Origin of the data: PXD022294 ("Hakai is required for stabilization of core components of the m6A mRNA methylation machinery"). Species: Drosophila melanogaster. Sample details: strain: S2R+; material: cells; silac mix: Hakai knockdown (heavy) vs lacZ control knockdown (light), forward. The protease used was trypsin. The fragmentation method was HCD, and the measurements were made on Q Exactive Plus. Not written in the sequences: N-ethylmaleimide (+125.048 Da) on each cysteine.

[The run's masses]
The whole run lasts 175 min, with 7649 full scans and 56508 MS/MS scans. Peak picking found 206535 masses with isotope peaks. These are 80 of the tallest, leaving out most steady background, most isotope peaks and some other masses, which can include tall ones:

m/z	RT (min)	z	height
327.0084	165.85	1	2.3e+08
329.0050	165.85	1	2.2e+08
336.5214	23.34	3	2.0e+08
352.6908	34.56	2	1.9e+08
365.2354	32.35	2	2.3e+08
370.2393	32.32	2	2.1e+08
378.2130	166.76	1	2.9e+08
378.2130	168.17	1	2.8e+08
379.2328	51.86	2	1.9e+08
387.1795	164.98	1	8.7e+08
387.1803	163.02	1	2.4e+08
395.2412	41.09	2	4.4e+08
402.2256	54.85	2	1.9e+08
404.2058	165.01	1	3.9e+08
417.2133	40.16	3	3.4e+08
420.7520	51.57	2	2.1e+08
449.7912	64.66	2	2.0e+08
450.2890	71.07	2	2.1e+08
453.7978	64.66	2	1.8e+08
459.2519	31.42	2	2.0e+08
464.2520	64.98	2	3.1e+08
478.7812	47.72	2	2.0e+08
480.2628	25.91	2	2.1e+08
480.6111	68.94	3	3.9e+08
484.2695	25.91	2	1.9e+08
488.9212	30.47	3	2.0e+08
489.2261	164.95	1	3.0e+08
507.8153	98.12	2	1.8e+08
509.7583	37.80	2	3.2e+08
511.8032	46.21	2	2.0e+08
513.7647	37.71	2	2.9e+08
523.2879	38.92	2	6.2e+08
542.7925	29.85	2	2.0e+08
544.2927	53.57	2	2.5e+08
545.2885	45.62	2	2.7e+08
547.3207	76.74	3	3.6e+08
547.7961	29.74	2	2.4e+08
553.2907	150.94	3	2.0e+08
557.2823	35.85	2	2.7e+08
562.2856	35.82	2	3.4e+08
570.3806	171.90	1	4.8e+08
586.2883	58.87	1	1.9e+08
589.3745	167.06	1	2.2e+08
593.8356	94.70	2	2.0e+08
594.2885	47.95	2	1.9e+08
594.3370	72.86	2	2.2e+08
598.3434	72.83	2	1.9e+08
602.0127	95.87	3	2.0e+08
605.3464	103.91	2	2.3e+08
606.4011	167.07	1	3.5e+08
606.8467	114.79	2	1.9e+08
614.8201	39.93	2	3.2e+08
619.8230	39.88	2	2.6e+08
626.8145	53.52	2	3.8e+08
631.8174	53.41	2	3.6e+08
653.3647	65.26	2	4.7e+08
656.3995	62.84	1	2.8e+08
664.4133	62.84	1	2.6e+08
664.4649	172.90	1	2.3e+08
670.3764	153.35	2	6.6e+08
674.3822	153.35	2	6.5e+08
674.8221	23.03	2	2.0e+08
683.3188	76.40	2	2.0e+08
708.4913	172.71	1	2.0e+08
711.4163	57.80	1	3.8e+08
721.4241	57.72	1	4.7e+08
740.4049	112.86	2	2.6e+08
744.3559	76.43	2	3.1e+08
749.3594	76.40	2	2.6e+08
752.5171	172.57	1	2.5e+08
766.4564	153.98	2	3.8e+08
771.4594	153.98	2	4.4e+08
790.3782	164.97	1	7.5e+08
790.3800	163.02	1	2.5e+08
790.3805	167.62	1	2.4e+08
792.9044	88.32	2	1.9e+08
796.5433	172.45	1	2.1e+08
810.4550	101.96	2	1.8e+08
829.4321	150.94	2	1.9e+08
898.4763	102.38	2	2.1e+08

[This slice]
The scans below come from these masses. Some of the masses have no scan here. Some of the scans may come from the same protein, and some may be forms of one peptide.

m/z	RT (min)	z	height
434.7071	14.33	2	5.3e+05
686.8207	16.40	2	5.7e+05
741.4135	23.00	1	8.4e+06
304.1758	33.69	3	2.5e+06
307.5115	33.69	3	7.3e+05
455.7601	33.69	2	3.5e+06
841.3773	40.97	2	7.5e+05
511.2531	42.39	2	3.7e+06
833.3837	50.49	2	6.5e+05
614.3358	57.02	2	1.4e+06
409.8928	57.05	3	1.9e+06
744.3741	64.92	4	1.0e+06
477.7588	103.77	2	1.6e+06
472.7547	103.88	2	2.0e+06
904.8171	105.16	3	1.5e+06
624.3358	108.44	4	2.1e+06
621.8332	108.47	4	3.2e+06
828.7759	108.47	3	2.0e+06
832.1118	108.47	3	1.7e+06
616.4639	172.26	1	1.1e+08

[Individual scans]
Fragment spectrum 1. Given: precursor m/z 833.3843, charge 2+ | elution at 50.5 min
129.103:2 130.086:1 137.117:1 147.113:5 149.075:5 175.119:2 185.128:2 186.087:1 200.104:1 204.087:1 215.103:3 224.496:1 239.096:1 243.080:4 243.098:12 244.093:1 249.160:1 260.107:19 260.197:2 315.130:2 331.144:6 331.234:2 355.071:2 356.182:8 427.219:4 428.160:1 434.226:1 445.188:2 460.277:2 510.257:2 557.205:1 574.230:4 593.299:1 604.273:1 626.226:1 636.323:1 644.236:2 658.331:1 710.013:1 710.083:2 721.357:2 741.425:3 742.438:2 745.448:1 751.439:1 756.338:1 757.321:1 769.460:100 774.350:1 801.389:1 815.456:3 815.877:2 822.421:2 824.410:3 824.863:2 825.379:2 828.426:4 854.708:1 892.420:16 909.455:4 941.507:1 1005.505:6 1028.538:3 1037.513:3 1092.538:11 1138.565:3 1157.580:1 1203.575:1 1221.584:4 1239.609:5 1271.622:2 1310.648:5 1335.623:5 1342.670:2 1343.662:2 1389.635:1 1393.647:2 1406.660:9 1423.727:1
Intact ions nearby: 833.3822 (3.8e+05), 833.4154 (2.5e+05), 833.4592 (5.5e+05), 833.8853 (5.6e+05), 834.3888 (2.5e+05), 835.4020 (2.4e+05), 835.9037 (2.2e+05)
Annotation:
260.107  b2
892.420  y8
1092.538  y10
1406.660  y13
1005.505  y9
331.144  b3
147.113  y1
1335.623  y12
574.230  b5
243.080  b2-NH3
1221.584  y11
828.426  y8-CH4SO
1028.538  y10-CH4SO
824.863  p-NH3++
129.103  y1-H2O
1343.662  y13-CH4SO iso1
1342.670  y13-CH4SO
331.234  y3
260.197  y2
721.357  y6
460.277  y4
1271.622  y12-CH4SO
644.236  b6-NH3
315.130  ANE internal
445.188  b4
756.338  b7-H2O
801.389  p-CH4SO++
557.205  b5-NH3
1389.635  y13-NH3
941.507  y9-CH4SO
1157.580  y11-CH4SO
774.350  b7
130.086  y1-NH3
757.321  b7-NH3
1203.575  y11-H2O
428.160  b4-NH3
Putative IDs:
1) MQANESLGNNM[Oxidation]EALK (confidence 99%)
Source protein: RNA polymerase II-associated protein 3 (spag, Q9V3E9)

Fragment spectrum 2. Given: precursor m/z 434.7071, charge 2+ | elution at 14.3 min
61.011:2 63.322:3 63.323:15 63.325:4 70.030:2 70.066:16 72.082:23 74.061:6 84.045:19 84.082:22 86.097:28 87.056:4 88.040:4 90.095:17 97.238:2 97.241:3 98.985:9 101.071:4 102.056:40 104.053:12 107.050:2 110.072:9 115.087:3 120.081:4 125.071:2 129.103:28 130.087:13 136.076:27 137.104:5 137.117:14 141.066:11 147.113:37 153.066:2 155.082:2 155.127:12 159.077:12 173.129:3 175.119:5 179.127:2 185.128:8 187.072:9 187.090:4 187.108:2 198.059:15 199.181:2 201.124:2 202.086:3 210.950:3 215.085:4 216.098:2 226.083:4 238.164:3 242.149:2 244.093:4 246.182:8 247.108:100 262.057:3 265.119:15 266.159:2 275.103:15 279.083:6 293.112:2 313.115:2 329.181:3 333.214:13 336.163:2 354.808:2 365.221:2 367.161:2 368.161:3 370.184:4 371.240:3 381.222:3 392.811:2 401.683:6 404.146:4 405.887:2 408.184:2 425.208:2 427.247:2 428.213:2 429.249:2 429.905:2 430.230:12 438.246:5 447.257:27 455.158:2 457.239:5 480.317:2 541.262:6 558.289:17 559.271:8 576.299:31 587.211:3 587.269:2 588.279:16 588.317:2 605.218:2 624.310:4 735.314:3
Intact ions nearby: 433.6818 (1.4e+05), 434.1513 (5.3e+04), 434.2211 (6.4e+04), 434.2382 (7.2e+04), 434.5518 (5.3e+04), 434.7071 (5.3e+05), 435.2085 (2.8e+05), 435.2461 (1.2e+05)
Annotation:
102.056  a1
147.113  y1
576.299  y5
129.103  y1-H2O
136.076  imm(Y)
447.257  y4
72.082  imm(V)
84.082  imm(K-NH3)
84.045  imm(E-H2O)
558.289  y5-H2O
275.103  b2-H2O
265.119  a2
333.214  y3
130.087  y1-NH3
430.230  y4-NH3
559.271  y5-NH3
246.182  y2
404.146  b3-H2O
370.184  y6++
87.056  imm(N)
293.112  b2
605.218  b5-H2O
429.249  y4-H2O
Putative IDs:
1) EYENSVK (confidence 99%)
Source protein: RNA polymerase II-associated protein 3 (spag, Q9V3E9)

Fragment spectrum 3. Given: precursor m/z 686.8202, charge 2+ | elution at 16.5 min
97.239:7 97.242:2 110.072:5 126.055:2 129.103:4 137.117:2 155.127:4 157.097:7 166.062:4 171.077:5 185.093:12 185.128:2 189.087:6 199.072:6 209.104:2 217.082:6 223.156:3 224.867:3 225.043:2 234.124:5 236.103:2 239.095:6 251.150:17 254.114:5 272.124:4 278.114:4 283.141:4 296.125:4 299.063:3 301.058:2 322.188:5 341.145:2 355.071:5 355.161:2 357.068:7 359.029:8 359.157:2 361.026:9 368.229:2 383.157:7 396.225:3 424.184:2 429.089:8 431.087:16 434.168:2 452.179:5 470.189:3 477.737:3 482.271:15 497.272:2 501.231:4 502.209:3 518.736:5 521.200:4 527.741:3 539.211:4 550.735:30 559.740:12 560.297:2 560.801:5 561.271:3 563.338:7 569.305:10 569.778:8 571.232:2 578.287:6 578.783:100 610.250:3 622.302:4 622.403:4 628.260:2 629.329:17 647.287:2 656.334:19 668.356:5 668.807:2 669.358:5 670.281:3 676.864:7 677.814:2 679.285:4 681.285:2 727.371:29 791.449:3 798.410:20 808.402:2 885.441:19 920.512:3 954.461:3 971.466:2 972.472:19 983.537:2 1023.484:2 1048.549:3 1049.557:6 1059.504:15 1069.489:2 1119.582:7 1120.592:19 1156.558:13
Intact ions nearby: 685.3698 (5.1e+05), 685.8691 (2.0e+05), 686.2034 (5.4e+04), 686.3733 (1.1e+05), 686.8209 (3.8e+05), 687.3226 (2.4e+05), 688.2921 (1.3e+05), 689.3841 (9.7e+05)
Annotation:
578.783  y12++
727.371  y7
798.410  y8
972.472  y10
885.441  y9
656.334  y6
482.271  y4
1059.504  y11
1156.558  y12
185.093  SP internal
569.305  y5
569.778  y12-H2O++
157.097  SP-CO internal
383.157  b4-H2O
199.072  b2-H2O
189.087  a2
217.082  b2
254.114  SPS-H2O internal
501.231  PSSSAA internal
296.125  b3-H2O
272.124  SPS internal
155.127  y1
622.302  y13++
470.189  b5-H2O
477.737  y10-H2O++
954.461  y10-H2O
677.814  p-H2O++
359.157  SPSS internal
137.117  y1-H2O
628.260  b7-H2O
Putative IDs:
1) ESPSSSAASSPTEK[Label:13C(6)15N(2)] (confidence 99%)
Source protein: RNA polymerase II-associated protein 3 (spag, Q9V3E9)

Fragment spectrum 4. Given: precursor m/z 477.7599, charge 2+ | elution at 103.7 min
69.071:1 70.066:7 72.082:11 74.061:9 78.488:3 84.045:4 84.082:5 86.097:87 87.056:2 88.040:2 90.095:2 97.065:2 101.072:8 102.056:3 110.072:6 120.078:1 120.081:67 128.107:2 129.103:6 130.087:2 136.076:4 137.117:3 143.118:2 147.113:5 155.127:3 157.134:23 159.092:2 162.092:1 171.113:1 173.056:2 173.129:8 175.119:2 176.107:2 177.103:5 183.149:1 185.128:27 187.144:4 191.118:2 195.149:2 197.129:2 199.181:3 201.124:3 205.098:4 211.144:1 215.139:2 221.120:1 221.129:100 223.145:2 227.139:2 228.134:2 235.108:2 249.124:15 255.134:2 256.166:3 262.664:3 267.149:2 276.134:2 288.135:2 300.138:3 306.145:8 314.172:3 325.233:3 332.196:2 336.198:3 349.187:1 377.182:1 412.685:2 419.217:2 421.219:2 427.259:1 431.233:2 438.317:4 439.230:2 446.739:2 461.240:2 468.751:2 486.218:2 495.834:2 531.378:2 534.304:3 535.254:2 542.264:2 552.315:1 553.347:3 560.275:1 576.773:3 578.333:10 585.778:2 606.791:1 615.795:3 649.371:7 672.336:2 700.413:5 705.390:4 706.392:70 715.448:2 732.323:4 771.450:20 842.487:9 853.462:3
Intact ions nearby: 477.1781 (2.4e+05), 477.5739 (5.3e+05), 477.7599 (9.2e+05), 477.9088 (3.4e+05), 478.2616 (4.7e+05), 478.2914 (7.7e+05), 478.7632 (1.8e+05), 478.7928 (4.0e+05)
Annotation:
221.129  a2
706.392  y6
120.081  imm(F)
185.128  y1
249.124  b2
72.082  imm(V)
578.333  y4
74.061  a1
306.145  b3
649.371  y5
177.103  FG-CO internal
205.098  FG internal
853.462  y7
143.118  AV-CO internal
228.134  GAV internal
276.134  FGA internal
288.135  b3-H2O
332.196  y2
468.751  p-H2O++
377.182  b4
349.187  a4
171.113  AV internal
Putative IDs:
1) TFGAVFFR[Label:13C(6)15N(4)] (confidence 99%)
Source protein: LD15323p (Snx17, Q9VL28)

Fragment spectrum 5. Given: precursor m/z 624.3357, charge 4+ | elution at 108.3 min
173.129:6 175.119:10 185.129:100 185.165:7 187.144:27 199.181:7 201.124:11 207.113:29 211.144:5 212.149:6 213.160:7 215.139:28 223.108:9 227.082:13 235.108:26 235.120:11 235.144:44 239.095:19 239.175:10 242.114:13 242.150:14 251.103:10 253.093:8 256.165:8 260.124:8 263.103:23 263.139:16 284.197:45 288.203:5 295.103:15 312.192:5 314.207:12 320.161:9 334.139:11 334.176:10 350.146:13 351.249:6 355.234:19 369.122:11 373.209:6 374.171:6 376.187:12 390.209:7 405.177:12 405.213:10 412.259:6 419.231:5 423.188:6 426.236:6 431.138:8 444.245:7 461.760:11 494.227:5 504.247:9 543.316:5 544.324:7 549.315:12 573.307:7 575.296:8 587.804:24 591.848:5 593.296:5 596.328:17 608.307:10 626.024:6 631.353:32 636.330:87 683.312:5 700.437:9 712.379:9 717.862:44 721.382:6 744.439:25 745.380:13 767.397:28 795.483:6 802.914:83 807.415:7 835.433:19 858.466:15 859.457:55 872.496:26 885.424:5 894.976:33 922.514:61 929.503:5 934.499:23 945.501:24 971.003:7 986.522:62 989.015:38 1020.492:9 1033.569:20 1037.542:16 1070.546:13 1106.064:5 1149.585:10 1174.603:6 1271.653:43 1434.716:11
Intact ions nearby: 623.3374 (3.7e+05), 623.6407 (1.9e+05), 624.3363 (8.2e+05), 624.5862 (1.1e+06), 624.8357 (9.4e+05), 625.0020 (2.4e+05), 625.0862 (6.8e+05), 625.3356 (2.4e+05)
Annotation:
185.129  b2
636.330  y10++
802.914  y13++
922.514  y7
859.457  y14++
284.197  b3
717.862  y11++
235.144  VY-CO internal
1271.653  y10
989.015  y17++
894.976  y15++
207.113  AY-CO internal
767.397  y12++
872.496  b9-H2O
235.108  AY internal
945.501  y16++
587.804  y9++
355.234  b4
835.433  b16++
1037.542  y8
263.139  VY internal
242.114  STA-H2O internal
1070.546  y18++
350.146  PHD internal
549.315  y4
461.760  y7++
1434.716  y11
235.120  PH internal
251.103  YS internal
334.176  VAY internal
712.379  y5
223.108  YS-CO internal
253.093  HD internal
256.165  AIA internal
260.124  STA internal
213.160  IV internal
185.165  IV-CO internal
573.307  y14+++
423.188  AYST internal
373.209  STAI internal
412.259  y3
1174.603  y9
211.144  PI internal
1106.064  y19++
Putative IDs:
1) AIVAYSTAIAVYPHDPIYHINR[Label:13C(6)15N(4)] (confidence 99%)
Source protein: RNA polymerase II-associated protein 3 (spag, Q9V3E9)

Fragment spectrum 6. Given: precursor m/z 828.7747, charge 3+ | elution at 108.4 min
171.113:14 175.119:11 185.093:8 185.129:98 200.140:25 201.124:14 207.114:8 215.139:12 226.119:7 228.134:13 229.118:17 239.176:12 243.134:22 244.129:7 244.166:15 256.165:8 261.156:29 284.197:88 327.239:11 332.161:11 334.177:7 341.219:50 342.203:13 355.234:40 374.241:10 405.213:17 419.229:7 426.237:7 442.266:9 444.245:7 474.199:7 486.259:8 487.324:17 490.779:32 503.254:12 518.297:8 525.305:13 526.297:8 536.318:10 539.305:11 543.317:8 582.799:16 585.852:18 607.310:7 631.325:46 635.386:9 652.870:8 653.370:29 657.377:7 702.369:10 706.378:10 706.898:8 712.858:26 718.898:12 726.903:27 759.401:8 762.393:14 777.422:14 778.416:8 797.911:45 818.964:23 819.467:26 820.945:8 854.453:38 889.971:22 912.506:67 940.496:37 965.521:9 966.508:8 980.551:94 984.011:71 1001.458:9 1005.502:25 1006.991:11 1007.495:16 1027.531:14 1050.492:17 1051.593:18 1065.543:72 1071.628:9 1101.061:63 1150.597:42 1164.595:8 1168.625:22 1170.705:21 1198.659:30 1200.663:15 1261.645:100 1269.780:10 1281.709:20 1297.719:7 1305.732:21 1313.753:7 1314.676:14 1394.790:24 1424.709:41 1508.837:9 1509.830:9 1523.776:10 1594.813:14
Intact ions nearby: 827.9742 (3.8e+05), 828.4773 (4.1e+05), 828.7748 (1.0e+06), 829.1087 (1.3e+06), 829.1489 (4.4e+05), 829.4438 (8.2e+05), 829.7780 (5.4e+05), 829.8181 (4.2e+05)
Relative to scan 5, the neutral mass is about 10.01 Da lighter. Recurring here: that scan's b2, b3 and b4. Moved by the same mass: that scan's y4 to 539.305, y5 to 702.369, y7 to 912.506, y8 to 1027.531, y9 to 1164.595.
Annotation:
1261.645  y10
185.129  b2
284.197  b3
1065.543  y18++
984.011  y17++
912.506  y7
1101.061  y19++
631.325  y10++
797.911  y13++
1150.597  y20++
1424.709  y11
355.234  b4
854.453  y14++
940.496  y16++
712.858  y11++
200.140  IN-CO internal
889.971  y15++
582.799  y9++
171.113  VA internal
777.422  b8
762.393  y12++
1594.813  y13
1027.531  y8
228.134  IN internal
175.119  y1
327.239  a4
539.305  y4
1523.776  y12
702.369  y5
706.378  b7
1164.595  y9
759.401  b8-H2O
518.297  b5
256.165  AIA internal
334.177  VAY internal
Putative IDs:
1) AIVAYSTAIAVYPHDPIYHINR (confidence 99%)
Source protein: RNA polymerase II-associated protein 3 (spag, Q9V3E9)

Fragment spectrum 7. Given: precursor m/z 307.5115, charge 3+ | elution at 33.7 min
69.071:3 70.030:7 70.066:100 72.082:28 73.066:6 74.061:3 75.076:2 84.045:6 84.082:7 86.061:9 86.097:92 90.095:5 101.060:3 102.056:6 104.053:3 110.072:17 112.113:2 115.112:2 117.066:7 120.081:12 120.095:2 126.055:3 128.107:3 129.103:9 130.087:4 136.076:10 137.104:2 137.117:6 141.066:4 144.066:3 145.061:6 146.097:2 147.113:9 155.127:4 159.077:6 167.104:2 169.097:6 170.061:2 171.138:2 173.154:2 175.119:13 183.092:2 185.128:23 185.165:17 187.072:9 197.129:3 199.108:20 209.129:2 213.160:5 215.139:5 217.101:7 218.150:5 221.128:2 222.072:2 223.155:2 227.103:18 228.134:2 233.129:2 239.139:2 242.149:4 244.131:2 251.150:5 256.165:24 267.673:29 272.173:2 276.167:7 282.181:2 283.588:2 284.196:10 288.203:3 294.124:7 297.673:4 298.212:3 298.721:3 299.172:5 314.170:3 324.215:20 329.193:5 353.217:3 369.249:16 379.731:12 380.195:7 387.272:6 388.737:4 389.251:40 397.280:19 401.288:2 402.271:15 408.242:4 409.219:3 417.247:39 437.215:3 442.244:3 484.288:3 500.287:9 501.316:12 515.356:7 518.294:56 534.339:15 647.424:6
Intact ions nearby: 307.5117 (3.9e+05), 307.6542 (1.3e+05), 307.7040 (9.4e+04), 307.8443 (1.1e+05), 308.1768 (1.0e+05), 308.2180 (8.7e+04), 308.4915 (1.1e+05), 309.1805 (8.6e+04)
Annotation:
86.097  imm(L/I)
417.247  y7++
267.673  y4++
72.082  imm(V)
185.128  y1
324.215  y5++
397.280  y3
110.072  imm(H)
534.339  y4
379.731  y6-H2O++
284.196  y2
380.195  ELH internal
117.066  a2
102.056  imm(E)
647.424  y5
145.061  b2
84.045  imm(E-H2O)
408.242  y7-H2O++
388.737  y6++
437.215  GELH internal
Putative IDs:
1) SGELHLVR[Label:13C(6)15N(4)] (confidence 99%)
Source protein: LD15323p (Snx17, Q9VL28)

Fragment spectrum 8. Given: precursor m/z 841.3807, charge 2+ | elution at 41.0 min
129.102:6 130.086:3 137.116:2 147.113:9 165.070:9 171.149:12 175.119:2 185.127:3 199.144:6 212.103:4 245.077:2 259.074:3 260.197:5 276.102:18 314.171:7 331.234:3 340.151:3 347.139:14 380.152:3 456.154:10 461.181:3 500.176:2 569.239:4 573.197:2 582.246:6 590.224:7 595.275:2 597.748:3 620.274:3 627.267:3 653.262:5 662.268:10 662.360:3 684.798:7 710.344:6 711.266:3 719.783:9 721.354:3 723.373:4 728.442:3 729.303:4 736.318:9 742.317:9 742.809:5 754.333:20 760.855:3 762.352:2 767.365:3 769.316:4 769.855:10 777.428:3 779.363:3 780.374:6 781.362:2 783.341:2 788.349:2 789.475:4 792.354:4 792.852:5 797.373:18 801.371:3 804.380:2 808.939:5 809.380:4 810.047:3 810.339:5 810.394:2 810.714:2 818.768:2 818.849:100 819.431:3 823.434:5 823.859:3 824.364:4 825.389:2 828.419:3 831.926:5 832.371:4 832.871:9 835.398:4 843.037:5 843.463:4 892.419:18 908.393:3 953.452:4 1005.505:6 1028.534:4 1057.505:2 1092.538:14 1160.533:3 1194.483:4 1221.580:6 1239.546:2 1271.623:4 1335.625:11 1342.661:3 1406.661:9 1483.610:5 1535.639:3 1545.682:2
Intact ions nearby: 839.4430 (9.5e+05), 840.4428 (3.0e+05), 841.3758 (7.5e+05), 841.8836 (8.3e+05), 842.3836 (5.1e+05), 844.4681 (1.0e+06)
Against scan 1, the neutral mass is about 15.99 Da heavier. The peaks in common include scan 1's y3, y6, y8, y9, y10, y11, y12 and y13. Moved by the same mass: scan 1's b2 to 276.102, b3 to 347.139, b4 to 461.181, b5 to 590.224.
Annotation:
276.102  b2
892.419  y8
347.139  b3
1092.538  y10
1335.625  y12
147.113  y1
1406.661  y13
832.871  p-NH3++
314.171  EAL internal
590.224  b5
1005.505  y9
1221.580  y11
129.102  y1-H2O
260.197  y2
1028.534  y10-CH4SO
809.380  p-CH4SO++
1271.623  y12-CH4SO
212.103  b2-CH4SO
832.371  p-H2O++
835.398  y7
331.234  y3
461.181  b4
259.074  b2-NH3
828.419  y8-CH4SO
1535.639  b14
130.086  y1-NH3
721.354  y6
1342.661  y13-CH4SO
573.197  b5-NH3
Putative IDs:
1) M[Oxidation]QANESLGNNM[Oxidation]EALK (confidence 99%)
Source protein: RNA polymerase II-associated protein 3 (spag, Q9V3E9)

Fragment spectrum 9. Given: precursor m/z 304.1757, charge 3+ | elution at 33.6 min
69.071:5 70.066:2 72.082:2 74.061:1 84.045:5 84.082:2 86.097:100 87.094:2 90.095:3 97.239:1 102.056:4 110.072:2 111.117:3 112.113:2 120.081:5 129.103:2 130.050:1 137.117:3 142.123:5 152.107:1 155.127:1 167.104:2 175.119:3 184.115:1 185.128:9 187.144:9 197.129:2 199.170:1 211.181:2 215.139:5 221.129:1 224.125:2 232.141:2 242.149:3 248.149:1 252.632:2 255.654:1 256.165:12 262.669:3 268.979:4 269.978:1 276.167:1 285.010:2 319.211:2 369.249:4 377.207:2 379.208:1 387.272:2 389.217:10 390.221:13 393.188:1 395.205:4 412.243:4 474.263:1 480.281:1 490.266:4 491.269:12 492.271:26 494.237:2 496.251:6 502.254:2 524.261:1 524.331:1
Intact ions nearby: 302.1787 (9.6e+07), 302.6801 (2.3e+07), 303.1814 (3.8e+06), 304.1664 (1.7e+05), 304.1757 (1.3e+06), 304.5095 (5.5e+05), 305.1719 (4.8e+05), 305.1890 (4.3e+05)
Compared with scan 7, this peptide measures about 10.01 Da lighter. Moved by the same mass, divided by the ion's charge: scan 7's y1 to 175.119, y3 to 387.272, y4 to 524.331, y4++ to 262.669, y5++ to 319.211.
Annotation:
86.097  imm(L/I)
84.045  imm(E-H2O)
412.243  y7++
102.056  imm(E)
175.119  y1
262.669  y4++
72.082  imm(V)
387.272  y3
110.072  imm(H)
319.211  y5++
524.331  y4
Putative IDs:
1) SGELHLVR (confidence 98%)
Source protein: LD15323p (Snx17, Q9VL28)

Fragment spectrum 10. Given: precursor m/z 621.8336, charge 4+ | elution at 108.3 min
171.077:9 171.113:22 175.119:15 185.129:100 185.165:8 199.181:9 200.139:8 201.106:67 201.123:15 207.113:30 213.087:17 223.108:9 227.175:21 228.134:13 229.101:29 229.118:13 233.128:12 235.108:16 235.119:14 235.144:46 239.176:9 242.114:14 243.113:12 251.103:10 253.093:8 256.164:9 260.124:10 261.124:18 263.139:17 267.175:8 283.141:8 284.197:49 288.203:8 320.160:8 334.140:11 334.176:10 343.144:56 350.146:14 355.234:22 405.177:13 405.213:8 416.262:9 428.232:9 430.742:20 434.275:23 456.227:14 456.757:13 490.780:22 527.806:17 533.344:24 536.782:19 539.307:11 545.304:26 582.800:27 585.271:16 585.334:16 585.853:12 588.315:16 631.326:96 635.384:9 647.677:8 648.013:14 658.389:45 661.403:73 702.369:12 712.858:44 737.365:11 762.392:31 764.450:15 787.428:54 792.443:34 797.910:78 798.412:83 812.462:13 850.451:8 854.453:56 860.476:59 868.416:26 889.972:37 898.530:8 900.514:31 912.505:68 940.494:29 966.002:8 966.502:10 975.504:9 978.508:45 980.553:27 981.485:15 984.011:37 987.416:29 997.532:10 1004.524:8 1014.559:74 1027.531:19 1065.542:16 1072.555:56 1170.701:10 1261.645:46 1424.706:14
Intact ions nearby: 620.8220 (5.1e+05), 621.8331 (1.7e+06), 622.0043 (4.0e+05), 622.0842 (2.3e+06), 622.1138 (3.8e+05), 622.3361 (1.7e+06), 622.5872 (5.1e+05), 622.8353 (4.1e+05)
Same neutral mass as scan 6, at another charge and at about the same time. Recurring here: that scan's y11++, y12++, y13++, y14++, y15++, y16++, y17++ and y18++.
Annotation:
185.129  b2
631.326  y10++
798.412  y13++ iso1
797.910  y13++
912.505  y7
854.453  y14++
284.197  b3
1261.645  y10
712.858  y11++
984.011  y17++
889.972  y15++
762.392  y12++
940.494  y16++
582.800  y9++
355.234  b4
1027.531  y8
1065.542  y18++
175.119  y1
242.114  STA-H2O internal
350.146  PHD internal
1424.706  y11
456.757  y7++
702.369  y5
539.307  y4
334.176  VAY internal
260.124  STA internal
975.504  y17-NH3++
256.164  AIA internal
Putative IDs:
1) AIVAYSTAIAVYPHDPIYHINR (confidence 99%)
Source protein: RNA polymerase II-associated protein 3 (spag, Q9V3E9)
Another precursor seems to contribute: VYGALM[Oxidation]WSLGK, 2+, precursor 620.83. Ions: b2 263.139, b3 320.160, y6 737.365, y7 850.451, y9 978.508

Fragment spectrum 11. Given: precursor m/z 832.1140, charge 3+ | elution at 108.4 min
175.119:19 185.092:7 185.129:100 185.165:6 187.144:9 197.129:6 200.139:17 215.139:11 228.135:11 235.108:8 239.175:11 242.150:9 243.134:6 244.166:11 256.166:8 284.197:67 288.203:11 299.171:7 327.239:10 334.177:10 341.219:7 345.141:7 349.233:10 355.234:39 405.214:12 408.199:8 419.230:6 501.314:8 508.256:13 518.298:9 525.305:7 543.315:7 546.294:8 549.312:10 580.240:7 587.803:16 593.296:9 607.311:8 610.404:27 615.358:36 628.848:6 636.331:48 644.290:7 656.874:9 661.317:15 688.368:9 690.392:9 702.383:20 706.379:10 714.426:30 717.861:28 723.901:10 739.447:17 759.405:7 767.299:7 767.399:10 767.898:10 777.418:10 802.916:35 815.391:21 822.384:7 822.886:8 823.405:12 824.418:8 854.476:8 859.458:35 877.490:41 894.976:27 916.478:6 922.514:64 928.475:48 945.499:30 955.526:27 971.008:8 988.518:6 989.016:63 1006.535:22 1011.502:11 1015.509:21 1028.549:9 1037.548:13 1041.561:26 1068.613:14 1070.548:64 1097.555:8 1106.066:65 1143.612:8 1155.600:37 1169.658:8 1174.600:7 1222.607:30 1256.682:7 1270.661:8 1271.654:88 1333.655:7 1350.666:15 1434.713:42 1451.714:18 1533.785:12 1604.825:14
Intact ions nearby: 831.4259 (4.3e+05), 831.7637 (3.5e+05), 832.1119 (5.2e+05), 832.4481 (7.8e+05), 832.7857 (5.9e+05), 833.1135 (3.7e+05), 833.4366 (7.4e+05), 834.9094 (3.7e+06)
The same neutral mass as scan 5, at another charge and at about the same time. The peaks in common include scan 5's y12++, y13++, y14++, y15++, y16++, y17++, y18++ and y19++.
Annotation:
185.129  b2
1271.654  y10
284.197  b3
1106.066  y19++
922.514  y7
1070.548  y18++
989.016  y17++
636.331  y10++
1434.713  y11
355.234  b4
1155.600  b21++
802.916  y13++
859.458  y14++
945.499  y16++
717.861  y11++
894.976  y15++
200.139  IN-CO internal
587.803  y9++
1604.825  y13
1037.548  y8
1533.785  y12
228.135  IN internal
549.312  y4
327.239  a4
767.898  y12++ iso1
706.379  b7
334.177  VAY internal
777.418  b8
767.399  y12++
518.298  b5
688.368  b7-H2O
1097.555  y19-NH3++
256.166  AIA internal
235.108  AY internal
759.405  b8-H2O
1174.600  y9
299.171  y2
Putative IDs:
1) AIVAYSTAIAVYPHDPIYHINR[Label:13C(6)15N(4)] (confidence 99%)
Source protein: RNA polymerase II-associated protein 3 (spag, Q9V3E9)

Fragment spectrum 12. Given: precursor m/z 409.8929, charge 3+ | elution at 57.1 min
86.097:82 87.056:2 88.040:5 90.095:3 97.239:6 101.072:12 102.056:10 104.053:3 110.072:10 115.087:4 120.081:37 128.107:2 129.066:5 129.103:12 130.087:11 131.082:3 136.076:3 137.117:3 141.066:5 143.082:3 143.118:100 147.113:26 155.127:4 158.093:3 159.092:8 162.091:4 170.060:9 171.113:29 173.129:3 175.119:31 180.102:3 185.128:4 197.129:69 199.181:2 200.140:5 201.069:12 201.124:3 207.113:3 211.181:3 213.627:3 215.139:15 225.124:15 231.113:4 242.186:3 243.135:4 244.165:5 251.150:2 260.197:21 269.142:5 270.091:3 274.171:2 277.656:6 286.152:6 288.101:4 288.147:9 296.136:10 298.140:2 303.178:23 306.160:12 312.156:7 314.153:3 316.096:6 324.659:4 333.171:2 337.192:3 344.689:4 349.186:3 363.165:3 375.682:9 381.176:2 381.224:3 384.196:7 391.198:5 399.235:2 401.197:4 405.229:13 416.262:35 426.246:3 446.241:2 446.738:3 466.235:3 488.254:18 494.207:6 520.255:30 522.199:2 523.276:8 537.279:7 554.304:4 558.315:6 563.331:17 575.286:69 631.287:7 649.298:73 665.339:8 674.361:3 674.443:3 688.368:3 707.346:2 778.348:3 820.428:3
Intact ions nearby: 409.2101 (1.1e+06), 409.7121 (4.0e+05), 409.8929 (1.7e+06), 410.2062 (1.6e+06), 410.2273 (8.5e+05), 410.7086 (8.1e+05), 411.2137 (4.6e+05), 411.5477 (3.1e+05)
Annotation:
86.097  imm(L/I)
120.081  imm(F)
416.262  y3
175.119  y1
520.255  b5-NH3
303.178  y2
563.331  y4
101.072  imm(Q)
110.072  imm(H)
296.136  b3
665.339  b6
537.279  b5
286.152  y2-NH3
269.142  b5++
141.066  b2-H2O
324.659  b6-NH3++
131.082  a2
674.361  y5-NH3
158.093  y1-NH3
333.171  b6++
399.235  y3-NH3
Putative IDs:
1) SAHLQQFLQR (confidence 99%)
Source protein: LD15323p (Snx17, Q9VL28)

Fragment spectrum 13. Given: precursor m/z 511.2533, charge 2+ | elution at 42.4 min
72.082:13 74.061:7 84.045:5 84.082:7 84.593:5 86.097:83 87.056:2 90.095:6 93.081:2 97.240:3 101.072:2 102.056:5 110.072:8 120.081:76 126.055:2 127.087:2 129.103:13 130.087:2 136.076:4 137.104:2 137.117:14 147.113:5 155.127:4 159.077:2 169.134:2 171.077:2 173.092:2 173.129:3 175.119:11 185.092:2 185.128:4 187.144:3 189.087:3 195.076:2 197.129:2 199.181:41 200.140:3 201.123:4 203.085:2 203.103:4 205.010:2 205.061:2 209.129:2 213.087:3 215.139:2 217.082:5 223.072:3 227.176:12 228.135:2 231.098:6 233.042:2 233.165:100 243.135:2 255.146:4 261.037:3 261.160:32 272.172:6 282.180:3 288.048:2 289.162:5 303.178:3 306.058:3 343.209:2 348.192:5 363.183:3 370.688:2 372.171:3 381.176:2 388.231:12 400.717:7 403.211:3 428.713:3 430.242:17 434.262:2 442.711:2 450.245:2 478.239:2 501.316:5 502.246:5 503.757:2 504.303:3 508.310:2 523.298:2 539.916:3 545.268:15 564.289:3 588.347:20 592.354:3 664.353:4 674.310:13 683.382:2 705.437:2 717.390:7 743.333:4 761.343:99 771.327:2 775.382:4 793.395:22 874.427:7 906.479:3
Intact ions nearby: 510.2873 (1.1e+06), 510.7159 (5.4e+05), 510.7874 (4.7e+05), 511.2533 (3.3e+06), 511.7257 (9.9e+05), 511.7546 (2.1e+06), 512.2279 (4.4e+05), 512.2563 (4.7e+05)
Annotation:
233.165  a2
761.343  y7
86.097  imm(L/I)
120.081  imm(F)
261.160  b2
430.242  y4
545.268  y5
674.310  y6
175.119  y1
874.427  y8
272.172  y2
84.045  imm(E-H2O)
217.082  SE internal
502.246  p-H2O++
102.056  imm(E)
348.192  b3
201.123  LS internal
743.333  y7-H2O
255.146  y2-NH3
372.171  y7-H2O++
173.129  LS-CO internal
189.087  SE-CO internal
428.713  y8-H2O++
159.077  SA internal
343.209  y3
381.176  y7++
Putative IDs:
1) FLSEDSAPR (confidence 99%)
Source protein: LD15323p (Snx17, Q9VL28)

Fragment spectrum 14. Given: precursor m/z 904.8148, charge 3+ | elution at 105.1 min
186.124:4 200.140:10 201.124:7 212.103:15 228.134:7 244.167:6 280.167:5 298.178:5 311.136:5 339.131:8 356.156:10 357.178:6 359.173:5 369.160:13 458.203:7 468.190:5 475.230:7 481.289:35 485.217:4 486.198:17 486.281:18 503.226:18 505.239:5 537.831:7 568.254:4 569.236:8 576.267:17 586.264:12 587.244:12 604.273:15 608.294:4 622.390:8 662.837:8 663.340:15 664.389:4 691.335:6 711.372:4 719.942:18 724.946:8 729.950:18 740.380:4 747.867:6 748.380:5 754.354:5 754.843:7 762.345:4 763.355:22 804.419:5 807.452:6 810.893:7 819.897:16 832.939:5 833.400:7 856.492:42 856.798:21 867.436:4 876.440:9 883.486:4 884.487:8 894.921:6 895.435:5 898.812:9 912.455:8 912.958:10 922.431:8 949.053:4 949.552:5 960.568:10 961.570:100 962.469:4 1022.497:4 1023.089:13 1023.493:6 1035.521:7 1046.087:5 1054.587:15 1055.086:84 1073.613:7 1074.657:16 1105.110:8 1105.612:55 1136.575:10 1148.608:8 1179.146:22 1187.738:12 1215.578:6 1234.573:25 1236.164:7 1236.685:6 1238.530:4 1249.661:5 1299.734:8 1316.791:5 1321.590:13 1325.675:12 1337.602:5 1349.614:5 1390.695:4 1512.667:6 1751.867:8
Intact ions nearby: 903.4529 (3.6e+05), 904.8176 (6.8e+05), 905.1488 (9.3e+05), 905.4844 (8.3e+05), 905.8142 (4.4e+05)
Annotation:
961.570  y8
1055.086  y18++
1105.612  y19++
481.289  y8++
763.355  b14++
1179.146  y20++
856.798  y22+++
486.281  y4
503.226  b5
486.198  b5-NH3
819.897  b15++
1074.657  y9
604.273  b6
212.103  PN internal
1023.089  y18-CH4SO++
586.264  b6-H2O
587.244  b6-NH3
1187.738  y10
356.156  b4
898.812  p-H2O+++
876.440  b16++
622.390  y5
339.131  b4-NH3
1751.867  b16
537.831  y9++
810.893  b15-H2O++
475.230  a5
1236.164  y21++
754.843  b14-NH3++
1073.613  y19-CH4SO++
949.552  y16++ iso1
359.173  PNF internal
754.354  b14-H2O++
1316.791  y11
1046.087  y18-H2O++
949.053  y16++
883.486  p-CH4SO+++
867.436  b16-H2O++
485.217  b5-H2O
Putative IDs:
1) SGPNFTPDR[Label:13C(6)15N(4)]PGM[Oxidation]IEILPIEK[Label:13C(6)15N(2)]PAYK[Label:13C(6)15N(2)] (confidence 85%)
Source protein: RNA polymerase II-associated protein 3 (spag, Q9V3E9)

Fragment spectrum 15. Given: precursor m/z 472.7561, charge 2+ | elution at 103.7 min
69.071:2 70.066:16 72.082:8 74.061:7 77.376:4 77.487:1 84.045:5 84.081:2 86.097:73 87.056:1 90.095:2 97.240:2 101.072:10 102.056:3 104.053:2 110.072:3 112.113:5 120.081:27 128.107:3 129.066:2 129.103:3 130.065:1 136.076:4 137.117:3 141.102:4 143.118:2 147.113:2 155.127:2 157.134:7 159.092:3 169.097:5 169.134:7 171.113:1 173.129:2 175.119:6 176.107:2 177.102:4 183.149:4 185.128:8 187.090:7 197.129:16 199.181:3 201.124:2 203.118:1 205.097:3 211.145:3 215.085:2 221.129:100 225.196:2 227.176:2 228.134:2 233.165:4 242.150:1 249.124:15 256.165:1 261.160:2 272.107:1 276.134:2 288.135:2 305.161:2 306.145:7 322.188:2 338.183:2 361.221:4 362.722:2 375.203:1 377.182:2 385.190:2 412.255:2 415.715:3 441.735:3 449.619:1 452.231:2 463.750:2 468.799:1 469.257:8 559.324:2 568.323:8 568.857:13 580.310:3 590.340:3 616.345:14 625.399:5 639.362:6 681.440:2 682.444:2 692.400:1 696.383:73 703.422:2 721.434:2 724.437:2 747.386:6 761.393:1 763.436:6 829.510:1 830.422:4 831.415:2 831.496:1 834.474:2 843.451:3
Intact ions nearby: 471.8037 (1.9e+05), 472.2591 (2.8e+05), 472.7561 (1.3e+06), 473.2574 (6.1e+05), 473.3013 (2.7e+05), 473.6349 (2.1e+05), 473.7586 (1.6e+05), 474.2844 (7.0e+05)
Against scan 4, the neutral mass is about 10.01 Da lighter. Shared peaks include scan 4's b2, b3 and b4. Moved by the same mass: that scan's y1 to 175.119, y2 to 322.188, y4 to 568.323, y5 to 639.362, y6 to 696.383.
Annotation:
221.129  a2
696.383  y6
120.081  imm(F)
249.124  b2
101.072  GA-CO internal
469.257  y3
568.323  y4
72.082  imm(V)
74.061  a1
306.145  b3
639.362  y5
175.119  y1
177.102  FG-CO internal
205.097  FG internal
843.451  y7
377.182  b4
143.118  AV-CO internal
463.750  p-H2O++
228.134  GAV internal
276.134  FGA internal
305.161  y2-NH3
322.188  y2
452.231  y3-NH3
288.135  b3-H2O
129.066  GA internal
171.113  AV internal
375.203  FGAV internal
Putative IDs:
1) TFGAVFFR (confidence 99%)
Source protein: LD15323p (Snx17, Q9VL28)

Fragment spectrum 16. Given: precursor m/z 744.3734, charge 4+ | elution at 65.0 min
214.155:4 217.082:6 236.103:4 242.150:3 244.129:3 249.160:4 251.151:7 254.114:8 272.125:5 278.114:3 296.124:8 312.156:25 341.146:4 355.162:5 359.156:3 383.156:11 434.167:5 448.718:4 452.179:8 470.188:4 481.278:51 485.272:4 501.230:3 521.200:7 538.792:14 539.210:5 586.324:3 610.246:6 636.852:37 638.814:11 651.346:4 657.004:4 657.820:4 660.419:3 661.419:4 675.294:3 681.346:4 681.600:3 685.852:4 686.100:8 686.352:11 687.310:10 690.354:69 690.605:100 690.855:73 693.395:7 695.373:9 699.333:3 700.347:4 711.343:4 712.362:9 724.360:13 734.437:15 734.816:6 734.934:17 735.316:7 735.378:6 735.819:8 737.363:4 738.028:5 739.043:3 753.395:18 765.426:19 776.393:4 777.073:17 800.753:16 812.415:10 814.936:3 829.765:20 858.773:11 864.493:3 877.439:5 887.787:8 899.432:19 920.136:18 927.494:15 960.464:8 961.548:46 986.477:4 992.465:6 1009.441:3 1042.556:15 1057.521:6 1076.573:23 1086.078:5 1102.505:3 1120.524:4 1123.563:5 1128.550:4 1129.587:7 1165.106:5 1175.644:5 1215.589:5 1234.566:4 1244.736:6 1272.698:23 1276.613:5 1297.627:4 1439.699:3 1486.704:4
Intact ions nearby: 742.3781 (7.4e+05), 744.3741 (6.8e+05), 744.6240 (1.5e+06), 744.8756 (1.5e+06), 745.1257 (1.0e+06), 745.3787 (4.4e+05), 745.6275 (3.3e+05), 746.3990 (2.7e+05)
Annotation:
690.605  y26++++ iso1
690.855  y26++++ iso2
690.354  y26++++
481.278  y8++
961.548  y8
636.852  y11++
312.156  PVD internal
1272.698  y11
1076.573  y9
829.765  y23+++
765.426  y6
920.136  y26+++
753.395  y20+++
777.073  y21+++
800.753  y22+++
1042.556  y18++
538.792  y9++
858.773  y24+++
383.156  b4-H2O
695.373  y18+++
887.787  y25+++
296.124  b3-H2O
254.114  SPS-H2O internal
1129.587  y20++
693.395  y12++
217.082  b2
1175.644  y10
1086.078  y19++
1165.106  y21++
272.125  SPS internal
470.188  b5-H2O
485.272  KQDL internal
699.333  PTEKQD internal
814.936  y14++
359.156  SPSS internal
501.230  EKQD internal
586.324  y15+++
864.493  y7
Putative IDs:
1) ESPSSSAASSPTEKQDLPVDPVAQQYKK (confidence 99%)
Source protein: RNA polymerase II-associated protein 3 (spag, Q9V3E9)

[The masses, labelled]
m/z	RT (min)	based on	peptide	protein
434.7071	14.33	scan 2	EYENSVK	spag
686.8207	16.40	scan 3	ESPSSSAASSPTEK[Label:13C(6)15N(2)]	spag
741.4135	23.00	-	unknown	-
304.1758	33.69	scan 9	SGELHLVR	Snx17
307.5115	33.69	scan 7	SGELHLVR[Label:13C(6)15N(4)]	Snx17
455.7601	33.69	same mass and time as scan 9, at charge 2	SGELHLVR	Snx17
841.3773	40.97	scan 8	M[Oxidation]QANESLGNNM[Oxidation]EALK	spag
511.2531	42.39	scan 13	FLSEDSAPR	Snx17
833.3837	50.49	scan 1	MQANESLGNNM[Oxidation]EALK	spag
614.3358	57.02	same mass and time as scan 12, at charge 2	SAHLQQFLQR	Snx17
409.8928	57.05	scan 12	SAHLQQFLQR	Snx17
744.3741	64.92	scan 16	ESPSSSAASSPTEKQDLPVDPVAQQYKK	spag
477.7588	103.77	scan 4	TFGAVFFR[Label:13C(6)15N(4)]	Snx17
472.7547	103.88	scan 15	TFGAVFFR	Snx17
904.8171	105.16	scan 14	SGPNFTPDR[Label:13C(6)15N(4)]PGM[Oxidation]IEILPIEK[Label:13C(6)15N(2)]PAYK[Label:13C(6)15N(2)]	spag
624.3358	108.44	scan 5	AIVAYSTAIAVYPHDPIYHINR[Label:13C(6)15N(4)]	spag
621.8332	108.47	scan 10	AIVAYSTAIAVYPHDPIYHINR	spag
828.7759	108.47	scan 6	AIVAYSTAIAVYPHDPIYHINR	spag
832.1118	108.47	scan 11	AIVAYSTAIAVYPHDPIYHINR[Label:13C(6)15N(4)]	spag
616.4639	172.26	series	probably an ethoxylated polymer, one of a series with steps of C2H4O	-

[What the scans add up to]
- Scans 1, 2, 3, 5, 6, 8, 10, 11, 14 and 16: 6 peptides of RNA polymerase II-associated protein 3 (spag, Q9V3E9). These scans cover residues 20-26, 68-95, 115-136, 171-185 and 218-241 of its 534 residues.
- Scans 4, 7, 9, 12, 13 and 15: 4 peptides of LD15323p (Snx17, Q9VL28). These scans cover residues 97-106, 182-189, 442-450 and 460-467 of its 490 residues.